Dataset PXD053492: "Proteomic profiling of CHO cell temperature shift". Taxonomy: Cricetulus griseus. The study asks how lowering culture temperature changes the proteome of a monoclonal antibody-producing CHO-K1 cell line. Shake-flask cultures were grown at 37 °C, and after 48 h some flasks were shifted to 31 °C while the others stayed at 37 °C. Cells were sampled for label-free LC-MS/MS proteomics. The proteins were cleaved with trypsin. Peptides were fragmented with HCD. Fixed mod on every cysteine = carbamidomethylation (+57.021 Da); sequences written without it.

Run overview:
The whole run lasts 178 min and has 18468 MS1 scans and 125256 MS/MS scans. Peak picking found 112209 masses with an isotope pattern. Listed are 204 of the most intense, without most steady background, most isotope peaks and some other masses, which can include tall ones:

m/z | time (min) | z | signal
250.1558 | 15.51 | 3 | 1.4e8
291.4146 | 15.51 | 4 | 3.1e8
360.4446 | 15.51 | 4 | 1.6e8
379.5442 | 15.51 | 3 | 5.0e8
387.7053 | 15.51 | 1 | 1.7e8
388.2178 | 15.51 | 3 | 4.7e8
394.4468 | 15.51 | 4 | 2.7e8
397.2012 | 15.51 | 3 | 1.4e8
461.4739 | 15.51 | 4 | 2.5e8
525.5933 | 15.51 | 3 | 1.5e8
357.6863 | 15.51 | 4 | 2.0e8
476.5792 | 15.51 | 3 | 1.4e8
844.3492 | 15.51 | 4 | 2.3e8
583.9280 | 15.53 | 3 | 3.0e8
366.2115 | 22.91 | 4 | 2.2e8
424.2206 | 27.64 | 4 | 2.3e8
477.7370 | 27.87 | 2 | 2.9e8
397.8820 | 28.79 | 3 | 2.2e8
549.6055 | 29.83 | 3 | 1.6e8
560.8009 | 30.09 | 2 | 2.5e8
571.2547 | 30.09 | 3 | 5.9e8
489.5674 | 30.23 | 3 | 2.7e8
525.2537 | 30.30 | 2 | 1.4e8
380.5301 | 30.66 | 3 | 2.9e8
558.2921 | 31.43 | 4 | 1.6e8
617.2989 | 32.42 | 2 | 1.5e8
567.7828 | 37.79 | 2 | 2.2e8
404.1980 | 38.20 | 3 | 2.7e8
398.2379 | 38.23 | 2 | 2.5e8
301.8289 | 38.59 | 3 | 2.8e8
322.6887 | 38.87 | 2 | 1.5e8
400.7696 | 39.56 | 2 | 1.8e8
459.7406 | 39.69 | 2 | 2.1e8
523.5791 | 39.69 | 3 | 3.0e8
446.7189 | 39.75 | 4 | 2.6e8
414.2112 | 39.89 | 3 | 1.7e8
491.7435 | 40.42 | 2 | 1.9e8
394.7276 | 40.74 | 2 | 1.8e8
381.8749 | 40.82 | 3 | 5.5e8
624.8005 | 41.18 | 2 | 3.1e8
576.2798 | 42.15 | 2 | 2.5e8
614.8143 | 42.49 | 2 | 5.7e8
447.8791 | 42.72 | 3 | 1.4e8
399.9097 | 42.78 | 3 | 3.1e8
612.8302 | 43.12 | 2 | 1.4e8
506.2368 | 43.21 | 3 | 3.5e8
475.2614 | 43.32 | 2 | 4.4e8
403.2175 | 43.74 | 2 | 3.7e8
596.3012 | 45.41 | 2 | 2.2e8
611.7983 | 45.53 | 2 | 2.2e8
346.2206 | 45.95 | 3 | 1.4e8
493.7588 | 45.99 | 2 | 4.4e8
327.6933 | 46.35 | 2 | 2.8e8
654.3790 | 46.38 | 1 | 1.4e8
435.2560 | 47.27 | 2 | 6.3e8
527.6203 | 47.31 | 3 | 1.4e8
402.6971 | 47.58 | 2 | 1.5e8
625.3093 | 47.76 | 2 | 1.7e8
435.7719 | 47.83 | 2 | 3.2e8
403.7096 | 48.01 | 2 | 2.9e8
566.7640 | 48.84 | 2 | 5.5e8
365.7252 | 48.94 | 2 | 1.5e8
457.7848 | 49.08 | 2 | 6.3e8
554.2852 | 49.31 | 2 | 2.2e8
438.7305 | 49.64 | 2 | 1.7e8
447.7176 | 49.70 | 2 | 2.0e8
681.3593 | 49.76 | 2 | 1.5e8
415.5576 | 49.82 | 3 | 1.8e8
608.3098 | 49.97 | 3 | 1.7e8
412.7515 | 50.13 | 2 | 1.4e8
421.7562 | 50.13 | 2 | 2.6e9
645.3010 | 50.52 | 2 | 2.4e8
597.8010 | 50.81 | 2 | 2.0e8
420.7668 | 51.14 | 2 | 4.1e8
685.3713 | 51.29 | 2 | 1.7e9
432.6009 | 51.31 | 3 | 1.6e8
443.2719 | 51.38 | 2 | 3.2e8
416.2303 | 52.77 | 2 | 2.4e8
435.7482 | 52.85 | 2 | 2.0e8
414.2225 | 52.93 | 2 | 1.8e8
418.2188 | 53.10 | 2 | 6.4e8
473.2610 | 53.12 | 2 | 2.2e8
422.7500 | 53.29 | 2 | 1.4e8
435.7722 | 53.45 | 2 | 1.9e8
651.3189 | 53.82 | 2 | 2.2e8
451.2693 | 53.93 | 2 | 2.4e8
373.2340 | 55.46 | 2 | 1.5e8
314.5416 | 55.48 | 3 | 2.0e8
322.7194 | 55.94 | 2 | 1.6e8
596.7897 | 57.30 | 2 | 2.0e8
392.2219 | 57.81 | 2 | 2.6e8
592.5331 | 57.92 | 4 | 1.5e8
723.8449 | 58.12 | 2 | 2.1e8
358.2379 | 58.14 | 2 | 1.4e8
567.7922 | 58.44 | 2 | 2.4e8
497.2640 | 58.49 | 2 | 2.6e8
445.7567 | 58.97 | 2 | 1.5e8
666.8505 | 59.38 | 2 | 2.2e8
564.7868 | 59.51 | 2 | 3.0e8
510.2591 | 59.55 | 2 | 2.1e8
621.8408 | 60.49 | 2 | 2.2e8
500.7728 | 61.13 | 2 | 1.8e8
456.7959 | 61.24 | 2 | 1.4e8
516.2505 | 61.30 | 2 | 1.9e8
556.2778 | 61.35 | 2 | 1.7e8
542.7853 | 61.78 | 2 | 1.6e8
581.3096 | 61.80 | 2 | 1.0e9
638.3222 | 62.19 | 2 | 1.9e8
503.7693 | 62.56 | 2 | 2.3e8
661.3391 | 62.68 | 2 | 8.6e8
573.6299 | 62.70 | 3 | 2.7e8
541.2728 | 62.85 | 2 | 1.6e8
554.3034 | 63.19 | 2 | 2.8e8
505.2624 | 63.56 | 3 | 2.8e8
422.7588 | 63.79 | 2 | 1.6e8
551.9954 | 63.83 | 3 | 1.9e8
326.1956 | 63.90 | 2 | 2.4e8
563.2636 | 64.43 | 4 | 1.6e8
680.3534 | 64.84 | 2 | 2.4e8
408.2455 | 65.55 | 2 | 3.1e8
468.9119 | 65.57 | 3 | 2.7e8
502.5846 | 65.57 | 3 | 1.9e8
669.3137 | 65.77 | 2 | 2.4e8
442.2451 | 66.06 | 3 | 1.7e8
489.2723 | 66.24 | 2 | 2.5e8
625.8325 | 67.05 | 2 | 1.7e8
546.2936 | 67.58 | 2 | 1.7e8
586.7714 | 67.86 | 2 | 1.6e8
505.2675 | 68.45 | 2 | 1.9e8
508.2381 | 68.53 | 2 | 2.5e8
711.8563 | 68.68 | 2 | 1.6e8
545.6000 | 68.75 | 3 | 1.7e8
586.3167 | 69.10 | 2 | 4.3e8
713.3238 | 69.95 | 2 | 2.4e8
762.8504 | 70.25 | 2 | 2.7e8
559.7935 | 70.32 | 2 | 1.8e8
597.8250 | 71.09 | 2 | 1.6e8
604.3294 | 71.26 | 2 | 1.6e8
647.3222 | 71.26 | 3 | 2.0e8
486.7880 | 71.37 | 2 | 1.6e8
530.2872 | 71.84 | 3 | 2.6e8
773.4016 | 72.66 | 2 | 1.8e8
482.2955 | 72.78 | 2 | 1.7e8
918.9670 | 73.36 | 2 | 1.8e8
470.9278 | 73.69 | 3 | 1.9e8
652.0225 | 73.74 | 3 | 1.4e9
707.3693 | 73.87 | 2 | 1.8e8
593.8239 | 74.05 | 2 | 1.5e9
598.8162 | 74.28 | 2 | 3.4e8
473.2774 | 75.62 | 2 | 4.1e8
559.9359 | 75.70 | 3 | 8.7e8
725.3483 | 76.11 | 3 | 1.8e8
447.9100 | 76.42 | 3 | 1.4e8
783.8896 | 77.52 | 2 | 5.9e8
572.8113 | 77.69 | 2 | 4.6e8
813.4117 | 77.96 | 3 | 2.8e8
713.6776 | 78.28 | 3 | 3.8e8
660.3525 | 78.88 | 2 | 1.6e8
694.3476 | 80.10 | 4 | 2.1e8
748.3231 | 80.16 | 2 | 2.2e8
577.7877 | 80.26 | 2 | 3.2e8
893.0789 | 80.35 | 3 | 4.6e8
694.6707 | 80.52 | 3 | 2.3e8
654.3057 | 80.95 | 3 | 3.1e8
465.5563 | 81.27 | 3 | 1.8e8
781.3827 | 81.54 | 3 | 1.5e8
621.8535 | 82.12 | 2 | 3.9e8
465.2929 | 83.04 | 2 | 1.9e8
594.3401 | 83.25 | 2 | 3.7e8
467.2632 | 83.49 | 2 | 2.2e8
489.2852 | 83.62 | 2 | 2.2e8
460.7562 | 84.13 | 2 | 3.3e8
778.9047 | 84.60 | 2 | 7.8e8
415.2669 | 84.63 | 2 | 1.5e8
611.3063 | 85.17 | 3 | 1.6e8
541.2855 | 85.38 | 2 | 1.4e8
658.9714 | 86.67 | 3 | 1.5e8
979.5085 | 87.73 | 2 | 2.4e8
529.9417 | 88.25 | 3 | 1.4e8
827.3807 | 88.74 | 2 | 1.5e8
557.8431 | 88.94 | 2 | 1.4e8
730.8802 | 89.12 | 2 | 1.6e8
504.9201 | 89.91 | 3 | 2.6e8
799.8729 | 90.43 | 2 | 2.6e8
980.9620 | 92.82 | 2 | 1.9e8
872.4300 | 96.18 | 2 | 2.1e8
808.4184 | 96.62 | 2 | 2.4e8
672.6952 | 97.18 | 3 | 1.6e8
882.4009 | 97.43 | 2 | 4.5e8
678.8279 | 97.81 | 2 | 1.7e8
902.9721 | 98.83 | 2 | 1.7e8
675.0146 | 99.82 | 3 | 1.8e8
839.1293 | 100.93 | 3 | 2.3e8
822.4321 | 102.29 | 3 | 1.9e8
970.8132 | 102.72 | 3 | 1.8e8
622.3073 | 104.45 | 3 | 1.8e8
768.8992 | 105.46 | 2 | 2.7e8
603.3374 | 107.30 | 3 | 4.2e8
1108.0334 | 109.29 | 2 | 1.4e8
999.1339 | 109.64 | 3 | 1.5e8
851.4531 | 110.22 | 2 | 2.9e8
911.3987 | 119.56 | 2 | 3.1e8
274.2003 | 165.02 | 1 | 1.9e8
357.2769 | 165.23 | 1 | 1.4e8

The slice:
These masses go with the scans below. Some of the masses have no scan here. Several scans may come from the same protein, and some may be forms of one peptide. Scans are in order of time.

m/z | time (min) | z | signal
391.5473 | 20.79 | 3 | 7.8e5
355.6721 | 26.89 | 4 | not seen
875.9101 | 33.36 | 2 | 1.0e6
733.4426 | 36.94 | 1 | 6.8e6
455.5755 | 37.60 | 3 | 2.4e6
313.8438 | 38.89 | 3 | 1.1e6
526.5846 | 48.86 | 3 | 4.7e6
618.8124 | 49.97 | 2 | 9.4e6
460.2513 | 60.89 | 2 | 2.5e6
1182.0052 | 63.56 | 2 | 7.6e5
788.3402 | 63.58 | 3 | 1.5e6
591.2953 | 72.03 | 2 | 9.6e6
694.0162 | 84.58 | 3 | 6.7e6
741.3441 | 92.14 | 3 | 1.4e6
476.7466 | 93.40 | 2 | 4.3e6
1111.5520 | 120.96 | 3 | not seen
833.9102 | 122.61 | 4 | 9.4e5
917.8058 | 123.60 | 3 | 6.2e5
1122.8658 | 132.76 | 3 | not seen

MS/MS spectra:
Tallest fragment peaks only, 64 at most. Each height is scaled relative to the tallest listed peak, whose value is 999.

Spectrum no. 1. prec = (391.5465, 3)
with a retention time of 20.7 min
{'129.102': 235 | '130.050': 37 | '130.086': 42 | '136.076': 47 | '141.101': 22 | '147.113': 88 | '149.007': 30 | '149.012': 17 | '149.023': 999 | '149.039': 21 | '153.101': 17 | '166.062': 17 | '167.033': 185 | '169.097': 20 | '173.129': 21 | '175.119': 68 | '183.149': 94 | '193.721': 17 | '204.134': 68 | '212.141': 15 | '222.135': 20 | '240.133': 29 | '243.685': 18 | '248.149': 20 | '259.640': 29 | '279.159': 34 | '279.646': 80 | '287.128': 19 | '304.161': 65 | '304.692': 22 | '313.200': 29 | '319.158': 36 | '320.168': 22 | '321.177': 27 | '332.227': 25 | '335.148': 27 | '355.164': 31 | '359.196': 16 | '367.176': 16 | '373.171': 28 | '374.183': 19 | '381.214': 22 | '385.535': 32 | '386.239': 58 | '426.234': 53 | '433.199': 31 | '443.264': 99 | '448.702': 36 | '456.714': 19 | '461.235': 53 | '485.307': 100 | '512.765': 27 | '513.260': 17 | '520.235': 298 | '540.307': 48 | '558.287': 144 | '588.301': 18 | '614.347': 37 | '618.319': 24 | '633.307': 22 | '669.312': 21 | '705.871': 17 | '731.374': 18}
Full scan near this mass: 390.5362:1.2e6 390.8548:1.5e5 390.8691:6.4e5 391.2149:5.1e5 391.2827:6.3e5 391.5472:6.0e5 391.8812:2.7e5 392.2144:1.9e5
Candidate peptides:
* KSVQPISEER (confidence 0.95)
Source protein: Septin-9 (Septin9, A0A9J7JUL8)
Marked peaks: 175.119 = y1, 304.161 = y2, 433.199 = y3, 520.235 = y4, 443.264 = b4, 222.135 = b4^2, 540.307 = b5, 426.234 = b4-NH3

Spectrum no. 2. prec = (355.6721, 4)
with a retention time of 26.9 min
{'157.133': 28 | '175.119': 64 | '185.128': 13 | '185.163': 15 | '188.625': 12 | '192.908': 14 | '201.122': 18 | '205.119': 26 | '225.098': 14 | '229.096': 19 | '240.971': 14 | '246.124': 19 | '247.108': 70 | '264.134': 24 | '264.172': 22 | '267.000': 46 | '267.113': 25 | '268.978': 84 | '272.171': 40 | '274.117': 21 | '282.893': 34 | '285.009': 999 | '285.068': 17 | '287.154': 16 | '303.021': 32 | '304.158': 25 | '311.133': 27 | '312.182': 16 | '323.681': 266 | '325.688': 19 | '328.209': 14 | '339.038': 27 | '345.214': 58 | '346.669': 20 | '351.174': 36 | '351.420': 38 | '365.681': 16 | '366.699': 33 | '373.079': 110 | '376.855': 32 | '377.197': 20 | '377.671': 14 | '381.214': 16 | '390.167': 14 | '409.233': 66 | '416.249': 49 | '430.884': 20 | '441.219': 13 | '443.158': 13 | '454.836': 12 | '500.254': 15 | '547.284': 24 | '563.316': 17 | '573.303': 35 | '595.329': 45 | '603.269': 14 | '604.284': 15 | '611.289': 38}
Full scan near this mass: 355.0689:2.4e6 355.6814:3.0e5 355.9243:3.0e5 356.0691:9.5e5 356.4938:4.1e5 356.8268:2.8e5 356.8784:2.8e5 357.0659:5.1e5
Candidate peptides:
* QYPDSPHSVPHR (confidence 0.90)
Source protein: Regulation of nuclear pre-mRNA domain-containing protein 2 (A0A8C2MSB4)
Marked peaks: 175.119 = y1, 312.182 = y2, 409.233 = y3, 205.119 = y3^2, 595.329 = y5, 366.699 = y6^2, 376.855 = y10^3, 282.893 = y10^4, 274.117 = b2-H2O, 264.134 = a2, 351.174 = precursor-H2O^4, 351.420 = precursor-NH3^4

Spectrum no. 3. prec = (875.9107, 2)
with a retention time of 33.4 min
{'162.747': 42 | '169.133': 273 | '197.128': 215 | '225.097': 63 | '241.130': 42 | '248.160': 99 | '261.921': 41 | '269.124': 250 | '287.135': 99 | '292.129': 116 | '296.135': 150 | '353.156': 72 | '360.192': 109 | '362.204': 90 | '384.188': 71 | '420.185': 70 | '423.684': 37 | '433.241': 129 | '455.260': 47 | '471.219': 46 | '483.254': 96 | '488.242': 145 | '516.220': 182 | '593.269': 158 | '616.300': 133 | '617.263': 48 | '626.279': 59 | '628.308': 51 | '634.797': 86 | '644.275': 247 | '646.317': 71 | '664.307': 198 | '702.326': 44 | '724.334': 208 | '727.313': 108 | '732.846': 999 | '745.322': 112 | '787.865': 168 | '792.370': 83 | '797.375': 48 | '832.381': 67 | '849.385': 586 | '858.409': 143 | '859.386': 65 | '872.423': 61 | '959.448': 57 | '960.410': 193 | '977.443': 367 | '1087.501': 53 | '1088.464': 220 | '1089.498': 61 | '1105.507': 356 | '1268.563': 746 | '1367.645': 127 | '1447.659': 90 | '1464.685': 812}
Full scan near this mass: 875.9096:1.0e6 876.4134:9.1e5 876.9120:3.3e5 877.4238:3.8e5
Candidate peptides:
* ASQPVYQQGQACANTK (confidence 0.99)
Source protein: [F-actin]-monooxygenase MICAL1 (Mical1, A0A9J7JDS3)
Marked peaks: 248.160 = y2, 362.204 = y3, 433.241 = y4, 593.269 = y5, 664.307 = y6, 792.370 = y7, 849.385 = y8, 977.443 = y9, 1105.507 = y10, 1268.563 = y11, 1367.645 = y12, 1464.685 = y13, 732.846 = y13^2, 287.135 = b3, 384.188 = b4, 483.254 = b5, 646.317 = b6, 959.448 = b9, 1087.501 = b10, 960.410 = y9-NH3, 1088.464 = y10-NH3, 626.279 = y11-NH3^2, 1447.659 = y13-NH3, 724.334 = y13-NH3^2, 787.865 = y14-H2O^2, 269.124 = b3-H2O, 628.308 = b6-H2O, 455.260 = a5, 169.133 = PV-CO internal, 197.128 = PV internal, 292.129 = YQ internal, 360.192 = PVY internal, 420.185 = YQQ internal

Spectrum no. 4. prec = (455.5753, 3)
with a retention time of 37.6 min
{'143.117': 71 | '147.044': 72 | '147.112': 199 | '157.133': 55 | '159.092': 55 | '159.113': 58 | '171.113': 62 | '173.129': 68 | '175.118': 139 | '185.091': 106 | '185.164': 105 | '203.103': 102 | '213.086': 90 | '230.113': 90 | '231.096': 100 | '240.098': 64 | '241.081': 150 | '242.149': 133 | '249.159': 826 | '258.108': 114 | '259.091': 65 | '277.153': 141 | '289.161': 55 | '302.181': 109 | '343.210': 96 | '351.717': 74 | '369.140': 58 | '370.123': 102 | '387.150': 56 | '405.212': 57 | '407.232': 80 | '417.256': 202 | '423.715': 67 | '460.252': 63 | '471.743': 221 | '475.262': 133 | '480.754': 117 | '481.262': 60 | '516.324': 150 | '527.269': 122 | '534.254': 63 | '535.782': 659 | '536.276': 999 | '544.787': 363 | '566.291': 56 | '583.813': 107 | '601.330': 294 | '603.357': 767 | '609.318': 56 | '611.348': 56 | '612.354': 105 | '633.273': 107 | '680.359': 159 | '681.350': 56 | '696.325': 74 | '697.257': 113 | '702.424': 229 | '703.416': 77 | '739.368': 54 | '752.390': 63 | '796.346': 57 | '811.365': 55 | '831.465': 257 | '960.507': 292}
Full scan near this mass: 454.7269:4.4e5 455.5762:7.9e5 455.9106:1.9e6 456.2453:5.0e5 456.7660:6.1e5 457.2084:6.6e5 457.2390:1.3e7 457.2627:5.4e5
Candidate peptides:
* YLQEEVSVNRK (confidence 0.99)
Source protein: Septin-9 (Septin9, A0A9J7JUL8)
Marked peaks: 147.112 = y1, 417.256 = y3, 516.324 = y4, 603.357 = y5, 302.181 = y5^2, 702.424 = y6, 351.717 = y6^2, 831.465 = y7, 960.507 = y8, 480.754 = y8^2, 544.787 = y9^2, 601.330 = y10^2, 277.153 = b2, 405.212 = b3, 534.254 = b4, 407.232 = y7-H2O^2, 535.782 = y9-H2O^2, 536.276 = y9-NH3^2, 249.159 = a2, 230.113 = QE-CO internal, 231.096 = EE-CO internal, 240.098 = QE-H2O internal, 241.081 = EE-H2O internal, 242.149 = LQ internal, 258.108 = QE internal, 259.091 = EE internal, 369.140 = QEE-H2O internal, 387.150 = QEE internal

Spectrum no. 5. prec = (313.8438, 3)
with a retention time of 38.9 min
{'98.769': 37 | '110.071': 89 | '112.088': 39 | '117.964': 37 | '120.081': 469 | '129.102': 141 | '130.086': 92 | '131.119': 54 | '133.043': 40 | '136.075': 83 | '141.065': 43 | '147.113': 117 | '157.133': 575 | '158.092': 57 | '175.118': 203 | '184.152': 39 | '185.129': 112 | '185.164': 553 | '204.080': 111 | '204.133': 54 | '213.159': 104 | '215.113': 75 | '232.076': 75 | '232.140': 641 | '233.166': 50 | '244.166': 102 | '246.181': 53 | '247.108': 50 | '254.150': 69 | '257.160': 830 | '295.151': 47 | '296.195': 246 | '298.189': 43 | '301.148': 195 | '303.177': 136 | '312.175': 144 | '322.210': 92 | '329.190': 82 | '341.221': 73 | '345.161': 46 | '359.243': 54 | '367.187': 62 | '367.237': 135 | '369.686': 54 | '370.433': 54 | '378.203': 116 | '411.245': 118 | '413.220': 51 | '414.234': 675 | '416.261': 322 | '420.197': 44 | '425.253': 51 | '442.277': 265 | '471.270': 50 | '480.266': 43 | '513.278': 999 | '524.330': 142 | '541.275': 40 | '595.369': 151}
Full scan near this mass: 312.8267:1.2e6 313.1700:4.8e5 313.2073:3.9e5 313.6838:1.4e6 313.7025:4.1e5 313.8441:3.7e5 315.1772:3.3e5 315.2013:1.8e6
Candidate peptides:
* ALCALVHR (confidence 0.99)
Source protein: [F-actin]-monooxygenase MICAL1 (Mical1, A0A9J7JDS3)
Marked peaks: 175.118 = y1, 312.175 = y2, 411.245 = y3, 524.330 = y4, 595.369 = y5, 298.189 = y5^2, 378.203 = y6^2, 185.129 = b2, 345.161 = b3, 158.092 = y1-NH3, 295.151 = y2-NH3, 369.686 = y6-NH3^2, 157.133 = a2, 110.071 = imm. H, 112.088 = imm. R-NH3, 133.043 = imm. C(cam)

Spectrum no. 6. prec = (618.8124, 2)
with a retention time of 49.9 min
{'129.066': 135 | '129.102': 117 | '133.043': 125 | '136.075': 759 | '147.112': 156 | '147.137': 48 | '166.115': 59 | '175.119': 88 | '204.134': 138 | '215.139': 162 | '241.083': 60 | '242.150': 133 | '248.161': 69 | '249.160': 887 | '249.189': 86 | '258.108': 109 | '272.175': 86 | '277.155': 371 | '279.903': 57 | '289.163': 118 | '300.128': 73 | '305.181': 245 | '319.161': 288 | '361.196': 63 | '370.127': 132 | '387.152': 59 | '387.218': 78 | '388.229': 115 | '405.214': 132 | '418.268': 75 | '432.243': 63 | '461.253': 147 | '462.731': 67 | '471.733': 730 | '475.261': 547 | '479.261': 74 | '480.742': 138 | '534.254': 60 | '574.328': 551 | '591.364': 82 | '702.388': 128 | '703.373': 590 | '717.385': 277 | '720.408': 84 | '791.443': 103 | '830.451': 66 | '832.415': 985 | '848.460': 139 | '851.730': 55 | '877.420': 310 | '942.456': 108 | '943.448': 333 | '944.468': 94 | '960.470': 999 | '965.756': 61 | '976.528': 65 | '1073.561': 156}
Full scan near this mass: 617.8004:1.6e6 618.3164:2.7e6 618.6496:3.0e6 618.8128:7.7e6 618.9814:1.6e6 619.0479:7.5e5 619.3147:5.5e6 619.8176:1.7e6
Compared with scan 4, this peptide measures about 128.09 Da lighter. The peaks in common include scan 4's b2, b3 and b4. Moved by the same mass: scan 4's y3 to 289.163 (y2 here), y4 to 388.229 (y3 here), y5 to 475.261 (y4 here), y6 to 574.328 (y5 here), y7 to 703.373 (y6 here).
Candidate peptides:
* YLQEEVSVNR (confidence 0.99)
Source protein: Septin-9 (Septin9, A0A9J7JUL8)
Marked peaks: 175.119 = y1, 289.163 = y2, 388.229 = y3, 475.261 = y4, 574.328 = y5, 703.373 = y6, 832.415 = y7, 960.470 = y8, 480.742 = y8^2, 1073.561 = y9, 277.155 = b2, 405.214 = b3, 534.254 = b4, 942.456 = y8-H2O, 943.448 = y8-NH3, 471.733 = y8-H2O^2, 249.160 = a2, 242.150 = LQ internal, 258.108 = QE internal, 387.152 = QEE internal, 136.075 = imm. Y
Apparently also in the isolation window: EIVHIQAGQCGNQIGTK/3 at m/z 618.32, with 147.112 = y1, 248.161 = y2, 305.181 = y3, 418.268 = y4, 479.261 = b4, 717.385 = y7, 720.408 = b6, 791.443 = b7, 848.460 = b8, 877.420 = y8

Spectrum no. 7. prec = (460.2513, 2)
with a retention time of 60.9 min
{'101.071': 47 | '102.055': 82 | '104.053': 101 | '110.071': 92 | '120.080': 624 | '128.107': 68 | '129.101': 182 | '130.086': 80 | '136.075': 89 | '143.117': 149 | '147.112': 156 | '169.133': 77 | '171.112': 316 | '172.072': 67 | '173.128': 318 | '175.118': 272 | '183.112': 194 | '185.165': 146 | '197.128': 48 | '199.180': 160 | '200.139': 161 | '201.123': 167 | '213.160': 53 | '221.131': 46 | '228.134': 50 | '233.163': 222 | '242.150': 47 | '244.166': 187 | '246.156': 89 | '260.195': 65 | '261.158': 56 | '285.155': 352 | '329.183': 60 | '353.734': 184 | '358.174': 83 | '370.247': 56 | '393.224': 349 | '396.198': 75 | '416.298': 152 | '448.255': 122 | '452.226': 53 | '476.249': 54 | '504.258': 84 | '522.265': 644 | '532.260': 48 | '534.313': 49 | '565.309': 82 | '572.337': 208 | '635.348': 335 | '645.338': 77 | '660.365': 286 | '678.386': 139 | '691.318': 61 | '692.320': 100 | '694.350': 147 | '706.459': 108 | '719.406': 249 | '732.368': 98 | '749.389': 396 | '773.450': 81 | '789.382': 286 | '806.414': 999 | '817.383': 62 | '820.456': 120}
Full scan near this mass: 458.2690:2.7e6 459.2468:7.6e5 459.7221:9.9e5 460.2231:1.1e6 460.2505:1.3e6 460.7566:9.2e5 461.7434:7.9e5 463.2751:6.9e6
Candidate peptides:
* LGNLEFAR (confidence 0.99)
Source protein: [F-actin]-monooxygenase MICAL1 (Mical1, A0A9J7JDS3)
Marked peaks: 175.118 = y1, 246.156 = y2, 393.224 = y3, 522.265 = y4, 635.348 = y5, 749.389 = y6, 806.414 = y7, 171.112 = b2, 285.155 = b3, 504.258 = y4-H2O, 732.368 = y6-NH3, 789.382 = y7-NH3, 143.117 = a2, 172.072 = GN internal, 200.139 = NL-CO internal, 228.134 = NL internal, 102.055 = imm. E, 120.080 = imm. F

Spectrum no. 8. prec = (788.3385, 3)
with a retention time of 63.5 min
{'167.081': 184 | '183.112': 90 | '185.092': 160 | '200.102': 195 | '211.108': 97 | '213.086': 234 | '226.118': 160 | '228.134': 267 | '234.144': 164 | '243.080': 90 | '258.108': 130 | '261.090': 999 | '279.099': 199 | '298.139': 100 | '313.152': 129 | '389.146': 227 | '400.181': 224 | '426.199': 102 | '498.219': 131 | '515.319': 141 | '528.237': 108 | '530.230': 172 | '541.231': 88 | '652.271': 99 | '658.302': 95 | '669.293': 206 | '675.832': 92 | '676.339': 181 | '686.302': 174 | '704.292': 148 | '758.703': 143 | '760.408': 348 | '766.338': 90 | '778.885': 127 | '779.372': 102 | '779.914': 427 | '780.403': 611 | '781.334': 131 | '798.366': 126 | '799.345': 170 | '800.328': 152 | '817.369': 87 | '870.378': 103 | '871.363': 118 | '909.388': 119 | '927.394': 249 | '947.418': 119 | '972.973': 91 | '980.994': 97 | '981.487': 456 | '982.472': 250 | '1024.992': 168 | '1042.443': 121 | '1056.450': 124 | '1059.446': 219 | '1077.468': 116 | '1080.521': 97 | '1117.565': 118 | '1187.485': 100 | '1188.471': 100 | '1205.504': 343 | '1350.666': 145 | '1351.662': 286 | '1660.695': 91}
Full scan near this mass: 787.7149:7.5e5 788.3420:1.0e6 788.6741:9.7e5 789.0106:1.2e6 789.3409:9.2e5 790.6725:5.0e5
Candidate peptides:
* LNEGNSAMANGVEEKDPEAQEM (confidence 0.90)
Source protein: Septin-9 (Septin9, A0A9J7JUL8)
Marked peaks: 279.099 = y2, 704.292 = y6, 947.418 = y8, 1205.504 = y10, 228.134 = b2, 528.237 = b5, 686.302 = b7, 1059.446 = b11, 261.090 = y2-H2O, 389.146 = y3-H2O, 1187.485 = y10-H2O, 1188.471 = y10-NH3, 1660.695 = y15-NH3, 909.388 = y17-H2O^2, 211.108 = b2-NH3, 669.293 = b7-NH3, 799.345 = b8-H2O, 800.328 = b8-NH3, 870.378 = b9-H2O, 871.363 = b9-NH3, 1042.443 = b11-NH3, 298.139 = PEA internal, 426.199 = PEAQ internal
Apparently also in the isolation window: SPQSPDVGEIPHNSGVEDAPISK/3 at m/z 787.38, with 185.092 = b2, 234.144 = y2, 313.152 = b3, 400.181 = b4, 515.319 = y5, 1350.666 = y13

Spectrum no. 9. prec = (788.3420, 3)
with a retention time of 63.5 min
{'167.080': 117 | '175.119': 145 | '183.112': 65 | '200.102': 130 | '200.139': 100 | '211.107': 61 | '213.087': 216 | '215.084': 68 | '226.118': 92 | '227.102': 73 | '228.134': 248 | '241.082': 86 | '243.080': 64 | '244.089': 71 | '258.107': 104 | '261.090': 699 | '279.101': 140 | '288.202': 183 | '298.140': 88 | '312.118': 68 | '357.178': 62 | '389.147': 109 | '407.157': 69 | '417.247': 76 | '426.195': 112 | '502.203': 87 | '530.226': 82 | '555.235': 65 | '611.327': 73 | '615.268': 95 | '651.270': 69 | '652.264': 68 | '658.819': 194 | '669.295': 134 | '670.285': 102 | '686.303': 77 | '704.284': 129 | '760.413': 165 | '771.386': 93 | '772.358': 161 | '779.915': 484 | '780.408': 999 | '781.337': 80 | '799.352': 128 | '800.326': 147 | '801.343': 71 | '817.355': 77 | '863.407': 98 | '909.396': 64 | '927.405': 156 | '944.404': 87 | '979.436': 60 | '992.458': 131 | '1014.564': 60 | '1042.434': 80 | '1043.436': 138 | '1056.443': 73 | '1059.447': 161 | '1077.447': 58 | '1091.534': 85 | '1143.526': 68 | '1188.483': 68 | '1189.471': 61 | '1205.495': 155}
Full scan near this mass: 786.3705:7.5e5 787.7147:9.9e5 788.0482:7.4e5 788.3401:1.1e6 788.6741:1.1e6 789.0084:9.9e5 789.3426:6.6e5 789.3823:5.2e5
Same precursor as scan 8 and at about the same time. The peaks in common include scan 8's b2, b7, b11, y2, y6 and y10.
Candidate peptides:
* LNEGNSAMANGVEEKDPEAQEM (confidence 0.90)
Source protein: Septin-9 (Septin9, A0A9J7JUL8)
Marked peaks: 279.101 = y2, 407.157 = y3, 704.284 = y6, 1205.495 = y10, 228.134 = b2, 357.178 = b3, 615.268 = b6, 686.303 = b7, 817.355 = b8, 1059.447 = b11, 261.090 = y2-H2O, 389.147 = y3-H2O, 530.226 = y9-NH3^2, 1188.483 = y10-NH3, 909.396 = y17-H2O^2, 211.107 = b2-NH3, 669.295 = b7-NH3, 799.352 = b8-H2O, 800.326 = b8-NH3, 1042.434 = b11-NH3, 200.139 = a2, 298.140 = PEA internal, 426.195 = PEAQ internal, 555.235 = PEAQE internal

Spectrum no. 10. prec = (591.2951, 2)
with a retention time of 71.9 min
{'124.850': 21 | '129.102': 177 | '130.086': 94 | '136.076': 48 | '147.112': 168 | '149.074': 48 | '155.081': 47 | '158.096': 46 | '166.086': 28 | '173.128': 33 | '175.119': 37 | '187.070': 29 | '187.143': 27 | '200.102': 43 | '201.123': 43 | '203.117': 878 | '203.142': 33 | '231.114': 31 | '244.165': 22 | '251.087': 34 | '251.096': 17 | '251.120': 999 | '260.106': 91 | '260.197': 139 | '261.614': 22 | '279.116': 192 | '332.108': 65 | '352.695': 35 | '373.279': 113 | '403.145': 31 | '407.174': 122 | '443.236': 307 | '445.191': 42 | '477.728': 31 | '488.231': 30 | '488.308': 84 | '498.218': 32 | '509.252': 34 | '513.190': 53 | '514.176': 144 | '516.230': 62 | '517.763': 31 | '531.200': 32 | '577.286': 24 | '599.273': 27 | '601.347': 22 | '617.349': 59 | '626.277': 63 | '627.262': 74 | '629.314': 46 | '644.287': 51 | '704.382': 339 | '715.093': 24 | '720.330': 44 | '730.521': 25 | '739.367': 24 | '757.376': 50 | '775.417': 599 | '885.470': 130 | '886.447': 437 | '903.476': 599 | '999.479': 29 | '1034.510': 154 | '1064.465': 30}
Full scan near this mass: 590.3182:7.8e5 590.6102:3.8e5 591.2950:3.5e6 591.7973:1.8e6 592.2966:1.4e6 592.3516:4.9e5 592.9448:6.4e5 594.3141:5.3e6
Candidate peptides:
* FMQASEDLLK (confidence 0.99)
Source protein: Nucleoside diphosphate kinase (LOC100765914, G3HBD4)
Marked peaks: 147.112 = y1, 260.197 = y2, 373.279 = y3, 488.308 = y4, 617.349 = y5, 704.382 = y6, 352.695 = y6^2, 775.417 = y7, 903.476 = y8, 1034.510 = y9, 517.763 = y9^2, 279.116 = b2, 407.174 = b3, 129.102 = y1-H2O, 130.086 = y1-NH3, 885.470 = y8-H2O, 886.447 = y8-NH3, 443.236 = y8-H2O^2, 509.252 = y9-NH3^2, 251.120 = a2, 200.102 = QA internal, 260.106 = MQ internal, 332.108 = SED internal, 403.145 = ASED internal, 445.191 = SEDL internal

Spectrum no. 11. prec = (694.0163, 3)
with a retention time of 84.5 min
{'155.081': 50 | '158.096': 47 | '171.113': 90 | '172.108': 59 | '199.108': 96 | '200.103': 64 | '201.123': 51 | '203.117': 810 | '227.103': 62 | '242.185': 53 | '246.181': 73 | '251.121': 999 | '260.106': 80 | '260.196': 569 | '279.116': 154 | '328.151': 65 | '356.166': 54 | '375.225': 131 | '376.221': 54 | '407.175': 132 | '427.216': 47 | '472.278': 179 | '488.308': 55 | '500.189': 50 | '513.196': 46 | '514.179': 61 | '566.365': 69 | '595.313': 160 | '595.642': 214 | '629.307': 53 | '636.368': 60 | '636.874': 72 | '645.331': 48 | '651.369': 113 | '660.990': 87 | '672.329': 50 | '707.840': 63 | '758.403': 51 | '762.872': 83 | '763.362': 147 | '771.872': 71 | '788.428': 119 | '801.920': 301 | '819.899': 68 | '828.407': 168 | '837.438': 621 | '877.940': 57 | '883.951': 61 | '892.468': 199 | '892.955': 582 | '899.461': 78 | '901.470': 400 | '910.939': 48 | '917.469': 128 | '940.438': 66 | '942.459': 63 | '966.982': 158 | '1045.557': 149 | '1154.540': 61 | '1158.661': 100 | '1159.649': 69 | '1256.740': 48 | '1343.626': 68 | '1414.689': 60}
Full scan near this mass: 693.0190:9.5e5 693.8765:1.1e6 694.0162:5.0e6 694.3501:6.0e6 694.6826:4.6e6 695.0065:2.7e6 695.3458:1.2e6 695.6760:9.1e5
Compared with scan 10, this peptide measures about 898.45 Da heavier. The peaks in common include that scan's b2, b3 and y2. Shifted by that mass, divided by the ion's charge: that scan's y1 to 1045.557 (y8 here), y6^2 to 801.920 (y13^2 here), y9^2 to 966.982 (y16^2 here).
Candidate peptides:
* FMQASEDLLKEHYIDLK (confidence 0.99)
Source protein: Nucleoside diphosphate kinase (LOC100765914, G3HBD4)
Marked peaks: 260.196 = y2, 375.225 = y3, 488.308 = y4, 651.369 = y5, 788.428 = y6, 917.469 = y7, 1045.557 = y8, 1158.661 = y9, 636.368 = y10^2, 758.403 = y12^2, 801.920 = y13^2, 837.438 = y14^2, 901.470 = y15^2, 966.982 = y16^2, 279.116 = b2, 407.175 = b3, 242.185 = y2-H2O, 899.461 = y7-H2O, 892.468 = y15-H2O^2, 892.955 = y15-NH3^2, 251.121 = a2, 172.108 = QA-CO internal, 200.103 = QA internal, 260.106 = MQ internal, 636.874 = y10^2 iso1

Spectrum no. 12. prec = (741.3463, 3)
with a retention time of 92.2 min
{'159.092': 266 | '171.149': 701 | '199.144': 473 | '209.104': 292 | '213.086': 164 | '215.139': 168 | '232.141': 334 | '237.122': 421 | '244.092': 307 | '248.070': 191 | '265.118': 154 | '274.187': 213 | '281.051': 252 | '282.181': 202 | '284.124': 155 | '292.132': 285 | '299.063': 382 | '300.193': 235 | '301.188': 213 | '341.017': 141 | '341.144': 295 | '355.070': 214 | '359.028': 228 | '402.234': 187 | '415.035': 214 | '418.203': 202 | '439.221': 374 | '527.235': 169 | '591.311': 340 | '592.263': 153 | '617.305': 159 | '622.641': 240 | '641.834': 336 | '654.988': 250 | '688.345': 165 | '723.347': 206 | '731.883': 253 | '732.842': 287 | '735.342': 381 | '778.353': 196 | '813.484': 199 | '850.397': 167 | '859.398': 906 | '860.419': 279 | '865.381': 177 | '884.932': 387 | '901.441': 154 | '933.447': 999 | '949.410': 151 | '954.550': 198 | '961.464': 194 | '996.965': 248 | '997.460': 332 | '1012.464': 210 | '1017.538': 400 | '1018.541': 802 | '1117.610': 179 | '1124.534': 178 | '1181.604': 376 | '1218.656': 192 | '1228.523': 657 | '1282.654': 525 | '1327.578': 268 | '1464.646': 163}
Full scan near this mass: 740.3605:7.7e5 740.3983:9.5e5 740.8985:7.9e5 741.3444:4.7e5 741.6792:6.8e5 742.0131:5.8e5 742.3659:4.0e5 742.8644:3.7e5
Candidate peptides:
* QTAGFPGVHVTDFSSSWADGR (confidence 0.99)
Source protein: [F-actin]-monooxygenase MICAL1 (Mical1, A0A9J7JDS3)
Marked peaks: 232.141 = y2, 418.203 = y4, 778.353 = y7, 865.381 = y8, 1012.464 = y9, 1228.523 = y11, 1327.578 = y12, 1464.646 = y13, 732.842 = y13^2, 859.398 = y16^2, 961.464 = y18^2, 996.965 = y19^2, 850.397 = y16-H2O^2, 213.086 = b2-NH3, 284.124 = b3-NH3, 341.144 = b4-NH3, 439.221 = b9-H2O^2, 735.342 = precursor-H2O^3, 244.092 = ADG internal, 159.092 = imm. W, 997.460 = y19^2 iso1
Apparently also in the isolation window: VVTYGM[Oxidation]ANLLTGPK/2 at m/z 740.40, with 199.144 = b2, 300.193 = b3, 301.188 = y3, 402.234 = y4, 813.484 = y8, 1017.538 = y10

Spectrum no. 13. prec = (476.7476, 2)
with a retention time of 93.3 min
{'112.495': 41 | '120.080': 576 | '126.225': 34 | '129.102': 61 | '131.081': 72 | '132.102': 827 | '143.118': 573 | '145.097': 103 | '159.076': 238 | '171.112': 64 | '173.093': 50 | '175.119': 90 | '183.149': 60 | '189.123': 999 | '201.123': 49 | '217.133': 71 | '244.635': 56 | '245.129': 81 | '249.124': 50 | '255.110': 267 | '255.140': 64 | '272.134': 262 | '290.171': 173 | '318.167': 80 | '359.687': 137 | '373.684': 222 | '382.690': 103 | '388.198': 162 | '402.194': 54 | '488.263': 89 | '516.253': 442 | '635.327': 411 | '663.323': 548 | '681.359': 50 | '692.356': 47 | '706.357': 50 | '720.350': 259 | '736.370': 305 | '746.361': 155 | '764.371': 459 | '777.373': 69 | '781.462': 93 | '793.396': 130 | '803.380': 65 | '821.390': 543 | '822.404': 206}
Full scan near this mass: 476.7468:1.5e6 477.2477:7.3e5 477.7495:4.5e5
Candidate peptides:
* DRPFFTGL (confidence 0.98)
Source protein: Nucleoside diphosphate kinase (LOC100765914, G3HBD4)
Marked peaks: 132.102 = y1, 189.123 = y2, 290.171 = y3, 681.359 = y6, 272.134 = b2, 516.253 = b4, 663.323 = b5, 764.371 = b6, 382.690 = b6^2, 821.390 = b7, 171.112 = y2-H2O, 255.110 = b2-NH3, 746.361 = b6-H2O, 373.684 = b6-H2O^2, 803.380 = b7-H2O, 402.194 = b7-H2O^2, 488.263 = a4, 635.327 = a5, 736.370 = a6, 793.396 = a7, 131.081 = TG-CO internal, 159.076 = TG internal, 217.133 = PF-CO internal, 245.129 = PF internal, 249.124 = FT internal, 120.080 = imm. F

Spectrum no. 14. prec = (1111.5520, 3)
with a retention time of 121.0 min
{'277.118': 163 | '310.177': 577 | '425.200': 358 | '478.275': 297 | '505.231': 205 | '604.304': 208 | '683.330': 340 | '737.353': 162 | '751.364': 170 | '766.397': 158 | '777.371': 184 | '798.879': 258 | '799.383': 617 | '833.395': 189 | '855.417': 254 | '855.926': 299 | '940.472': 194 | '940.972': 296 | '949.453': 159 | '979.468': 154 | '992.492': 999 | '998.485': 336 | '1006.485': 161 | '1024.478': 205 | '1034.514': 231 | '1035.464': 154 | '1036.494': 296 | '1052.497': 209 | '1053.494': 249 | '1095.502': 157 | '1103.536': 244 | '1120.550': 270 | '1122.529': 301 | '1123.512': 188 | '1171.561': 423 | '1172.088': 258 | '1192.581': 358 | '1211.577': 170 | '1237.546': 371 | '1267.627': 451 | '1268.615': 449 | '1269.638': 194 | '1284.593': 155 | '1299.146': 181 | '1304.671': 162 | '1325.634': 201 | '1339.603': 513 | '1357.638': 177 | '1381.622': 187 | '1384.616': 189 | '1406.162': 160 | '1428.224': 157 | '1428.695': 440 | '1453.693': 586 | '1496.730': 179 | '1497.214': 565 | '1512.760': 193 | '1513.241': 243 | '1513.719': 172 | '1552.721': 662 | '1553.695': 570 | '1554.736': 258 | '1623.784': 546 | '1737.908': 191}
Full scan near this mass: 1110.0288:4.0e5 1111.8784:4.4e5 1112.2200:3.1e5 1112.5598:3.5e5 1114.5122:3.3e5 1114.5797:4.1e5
Candidate peptides:
* NIIHGSDSVESAEKEIGLWFQPEELVDYK (confidence 0.90)
Source protein: Nucleoside diphosphate kinase (LOC100765914, G3HBD4)
Marked peaks: 310.177 = y2, 425.200 = y3, 766.397 = y6, 992.492 = y8, 1120.550 = y9, 1267.627 = y10, 1453.693 = y11, 1623.784 = y13, 1496.730 = y26^2, 478.275 = b4, 737.353 = b7, 1052.497 = b10, 1339.603 = b13, 798.879 = b15^2, 855.417 = b16^2, 940.472 = b18^2, 1103.536 = y9-NH3, 1035.464 = b10-NH3, 855.926 = b16^2 iso1, 940.972 = b18^2 iso1, 1053.494 = b10 iso1

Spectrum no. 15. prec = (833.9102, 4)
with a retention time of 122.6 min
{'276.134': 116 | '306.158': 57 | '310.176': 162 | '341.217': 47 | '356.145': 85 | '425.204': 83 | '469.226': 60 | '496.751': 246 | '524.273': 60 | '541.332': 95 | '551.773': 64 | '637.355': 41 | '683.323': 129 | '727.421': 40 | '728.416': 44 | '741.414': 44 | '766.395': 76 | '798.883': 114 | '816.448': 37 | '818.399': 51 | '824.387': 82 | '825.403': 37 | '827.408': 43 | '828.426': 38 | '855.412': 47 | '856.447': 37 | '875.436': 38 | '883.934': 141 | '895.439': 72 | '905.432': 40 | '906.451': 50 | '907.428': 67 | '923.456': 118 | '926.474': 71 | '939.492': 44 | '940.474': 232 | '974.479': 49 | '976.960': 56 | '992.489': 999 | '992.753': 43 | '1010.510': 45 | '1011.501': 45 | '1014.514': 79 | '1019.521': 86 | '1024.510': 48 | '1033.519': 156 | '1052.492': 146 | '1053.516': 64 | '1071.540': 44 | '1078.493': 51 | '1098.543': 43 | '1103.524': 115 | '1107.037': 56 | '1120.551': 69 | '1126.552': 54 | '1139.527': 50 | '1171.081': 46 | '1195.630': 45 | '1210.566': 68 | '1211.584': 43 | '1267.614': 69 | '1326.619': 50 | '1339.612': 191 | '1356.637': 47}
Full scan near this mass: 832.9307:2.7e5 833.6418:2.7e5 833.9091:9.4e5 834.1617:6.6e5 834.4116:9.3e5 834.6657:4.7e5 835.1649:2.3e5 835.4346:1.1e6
The same neutral mass as scan 14, at another charge, but 2 min later. Shared peaks include scan 14's b16^2, b18^2, y2, y3, y6, y8, y9 and y10.
Candidate peptides:
* NIIHGSDSVESAEKEIGLWFQPEELVDYK (confidence 0.99)
Source protein: Nucleoside diphosphate kinase (LOC100765914, G3HBD4)
Marked peaks: 310.176 = y2, 425.204 = y3, 524.273 = y4, 637.355 = y5, 766.395 = y6, 895.439 = y7, 992.489 = y8, 496.751 = y8^2, 1120.551 = y9, 1267.614 = y10, 341.217 = b3, 824.387 = b8, 923.456 = b9, 1052.492 = b10, 1139.527 = b11, 1210.566 = b12, 1339.612 = b13, 798.883 = b15^2, 855.412 = b16^2, 883.934 = b17^2, 940.474 = b18^2, 1033.519 = b19^2, 1107.037 = b20^2, 1171.081 = b21^2, 974.479 = y8-H2O, 1103.524 = y9-NH3, 551.773 = y9-H2O^2, 1053.516 = y17-NH3^2, 905.432 = b9-H2O, 1024.510 = b19-H2O^2, 1098.543 = b20-NH3^2, 276.134 = FQ internal, 356.145 = PEE internal, 469.226 = PEEL internal, 683.323 = PEELVD internal

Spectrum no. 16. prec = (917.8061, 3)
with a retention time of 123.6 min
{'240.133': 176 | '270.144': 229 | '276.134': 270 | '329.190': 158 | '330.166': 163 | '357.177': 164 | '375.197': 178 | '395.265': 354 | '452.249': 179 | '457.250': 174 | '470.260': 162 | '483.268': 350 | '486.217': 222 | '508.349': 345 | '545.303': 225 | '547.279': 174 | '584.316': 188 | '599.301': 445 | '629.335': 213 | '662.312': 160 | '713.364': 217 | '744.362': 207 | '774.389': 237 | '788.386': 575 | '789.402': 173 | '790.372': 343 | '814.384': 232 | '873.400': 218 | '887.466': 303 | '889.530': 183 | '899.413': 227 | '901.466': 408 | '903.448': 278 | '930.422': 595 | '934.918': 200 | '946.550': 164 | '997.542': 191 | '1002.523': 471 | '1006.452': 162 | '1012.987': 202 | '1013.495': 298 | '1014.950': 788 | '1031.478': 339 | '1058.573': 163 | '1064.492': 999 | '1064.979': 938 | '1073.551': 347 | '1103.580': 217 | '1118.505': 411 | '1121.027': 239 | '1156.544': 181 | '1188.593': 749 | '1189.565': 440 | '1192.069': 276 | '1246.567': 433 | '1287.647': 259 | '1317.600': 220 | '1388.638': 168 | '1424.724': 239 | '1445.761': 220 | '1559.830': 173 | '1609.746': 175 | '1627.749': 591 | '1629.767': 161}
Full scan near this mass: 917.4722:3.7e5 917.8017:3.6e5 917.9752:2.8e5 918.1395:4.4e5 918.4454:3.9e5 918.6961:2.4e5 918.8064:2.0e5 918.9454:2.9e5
Candidate peptides:
* SSLESIPLALLPAAAAGASTGEDTAGAGPR (confidence 0.90)
Source protein: Exocyst complex component 8 (Exoc8, A0A9J7FLH5)
Marked peaks: 329.190 = y3, 457.250 = y5, 629.335 = y7, 744.362 = y8, 873.400 = y9, 930.422 = y10, 1031.478 = y11, 1118.505 = y12, 1246.567 = y14, 1317.600 = y15, 1388.638 = y16, 1627.749 = y19, 814.384 = y19^2, 1609.746 = y19-H2O, 270.144 = b3-H2O, 486.217 = b5-H2O, 599.301 = b6-H2O, 240.133 = PAA internal, 330.166 = SLE internal, 395.265 = IPLA internal, 508.349 = PLALL internal
Apparently also in the isolation window: MKPEFEGAAEVLHGDADSSGVLAAVDATINEGLAER/4 at m/z 918.20, with 375.197 = y3, 545.303 = y5, 788.386 = y7, 901.466 = y8, 1002.523 = y9, 1073.551 = y10, 1287.647 = y12

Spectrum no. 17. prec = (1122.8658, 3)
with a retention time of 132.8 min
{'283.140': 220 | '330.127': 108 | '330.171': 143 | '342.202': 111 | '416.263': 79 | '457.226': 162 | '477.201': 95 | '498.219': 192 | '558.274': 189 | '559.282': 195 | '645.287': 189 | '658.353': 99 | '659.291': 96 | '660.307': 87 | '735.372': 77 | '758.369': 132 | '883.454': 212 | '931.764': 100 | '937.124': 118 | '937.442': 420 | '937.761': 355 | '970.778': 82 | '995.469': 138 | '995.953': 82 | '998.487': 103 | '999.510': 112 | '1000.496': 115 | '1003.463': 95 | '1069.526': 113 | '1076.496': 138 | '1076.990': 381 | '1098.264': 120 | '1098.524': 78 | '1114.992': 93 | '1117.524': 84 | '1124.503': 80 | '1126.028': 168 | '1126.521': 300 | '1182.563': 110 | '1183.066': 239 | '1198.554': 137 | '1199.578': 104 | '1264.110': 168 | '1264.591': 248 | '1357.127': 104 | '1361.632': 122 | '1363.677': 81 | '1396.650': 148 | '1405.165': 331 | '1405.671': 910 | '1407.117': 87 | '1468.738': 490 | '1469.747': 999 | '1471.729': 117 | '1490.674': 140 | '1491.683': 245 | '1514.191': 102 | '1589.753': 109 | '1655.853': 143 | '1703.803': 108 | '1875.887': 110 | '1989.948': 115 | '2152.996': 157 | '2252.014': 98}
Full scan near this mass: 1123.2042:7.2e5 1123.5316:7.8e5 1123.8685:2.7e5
Candidate peptides:
* DLLDTPGQYLVYNGDLVEYEADHMAQLQR (confidence 0.99)
Source protein: Exocyst complex component 8 (Exoc8, A0A9J7FLH5)
Marked peaks: 416.263 = y3, 883.454 = y7, 998.487 = y8, 1069.526 = y9, 1198.554 = y10, 1361.632 = y11, 1490.674 = y12, 1589.753 = y13, 1076.496 = y18^2, 1126.028 = y19^2, 1182.563 = y20^2, 1264.110 = y21^2, 1405.165 = y24^2, 342.202 = b3, 457.226 = b4, 558.274 = b5, 1003.463 = b9, 1117.524 = y19-NH3^2, 1396.650 = y24-NH3^2, 283.140 = PGQ internal, 658.353 = PGQYLV internal, 1126.521 = y19^2 iso1, 1183.066 = y20^2 iso1, 1405.671 = y24^2 iso1, 1491.683 = y12 iso1

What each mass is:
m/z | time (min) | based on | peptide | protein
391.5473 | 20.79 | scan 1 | KSVQPISEER | Septin9
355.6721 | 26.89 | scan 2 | QYPDSPHSVPHR | Regulation of nuclear pre-mRNA domain-containing protein 2 (A0A8C2MSB4)
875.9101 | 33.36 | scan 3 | ASQPVYQQGQACANTK | Mical1
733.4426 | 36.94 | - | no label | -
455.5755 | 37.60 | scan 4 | YLQEEVSVNRK | Septin9
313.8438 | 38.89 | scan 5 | ALCALVHR | Mical1
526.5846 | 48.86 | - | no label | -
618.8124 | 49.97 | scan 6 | YLQEEVSVNR | Septin9
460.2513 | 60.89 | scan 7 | LGNLEFAR | Mical1
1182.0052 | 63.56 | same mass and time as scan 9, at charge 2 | LNEGNSAMANGVEEKDPEAQEM | Septin9
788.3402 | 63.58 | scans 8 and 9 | LNEGNSAMANGVEEKDPEAQEM | Septin9
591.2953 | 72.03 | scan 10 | FMQASEDLLK | Nucleoside diphosphate kinase (G3HBD4)
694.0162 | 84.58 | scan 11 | FMQASEDLLKEHYIDLK | Nucleoside diphosphate kinase (G3HBD4)
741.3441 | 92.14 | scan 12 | QTAGFPGVHVTDFSSSWADGR | Mical1
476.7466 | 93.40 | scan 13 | DRPFFTGL | Nucleoside diphosphate kinase (G3HBD4)
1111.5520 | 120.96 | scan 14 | NIIHGSDSVESAEKEIGLWFQPEELVDYK | Nucleoside diphosphate kinase (G3HBD4)
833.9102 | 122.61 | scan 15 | NIIHGSDSVESAEKEIGLWFQPEELVDYK | Nucleoside diphosphate kinase (G3HBD4)
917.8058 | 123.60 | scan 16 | SSLESIPLALLPAAAAGASTGEDTAGAGPR | Exoc8
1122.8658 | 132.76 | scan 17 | DLLDTPGQYLVYNGDLVEYEADHMAQLQR | Exoc8

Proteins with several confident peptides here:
- Scans 1, 4, 6, 8 and 9: 4 peptides of Septin-9 (Septin9, A0A9J7JUL8). These scans cover residues 346-355, 410-420 and 585-606 of its 606 residues.
- Scans 3, 5, 7 and 12: 4 peptides of [F-actin]-monooxygenase MICAL1 (Mical1, A0A9J7JDS3). These scans cover residues 71-86, 346-353 and 520-548 of its 1054 residues.
- Scans 10, 11, 13, 14 and 15: 4 peptides of Nucleoside diphosphate kinase (LOC100765914, G3HBD4). These scans cover residues 40-64 and 115-143 of its 152 residues.
- Scans 16 and 17: 2 peptides of Exocyst complex component 8 (Exoc8, A0A9J7FLH5). These scans cover residues 95-124 and 168-196 of its 719 residues.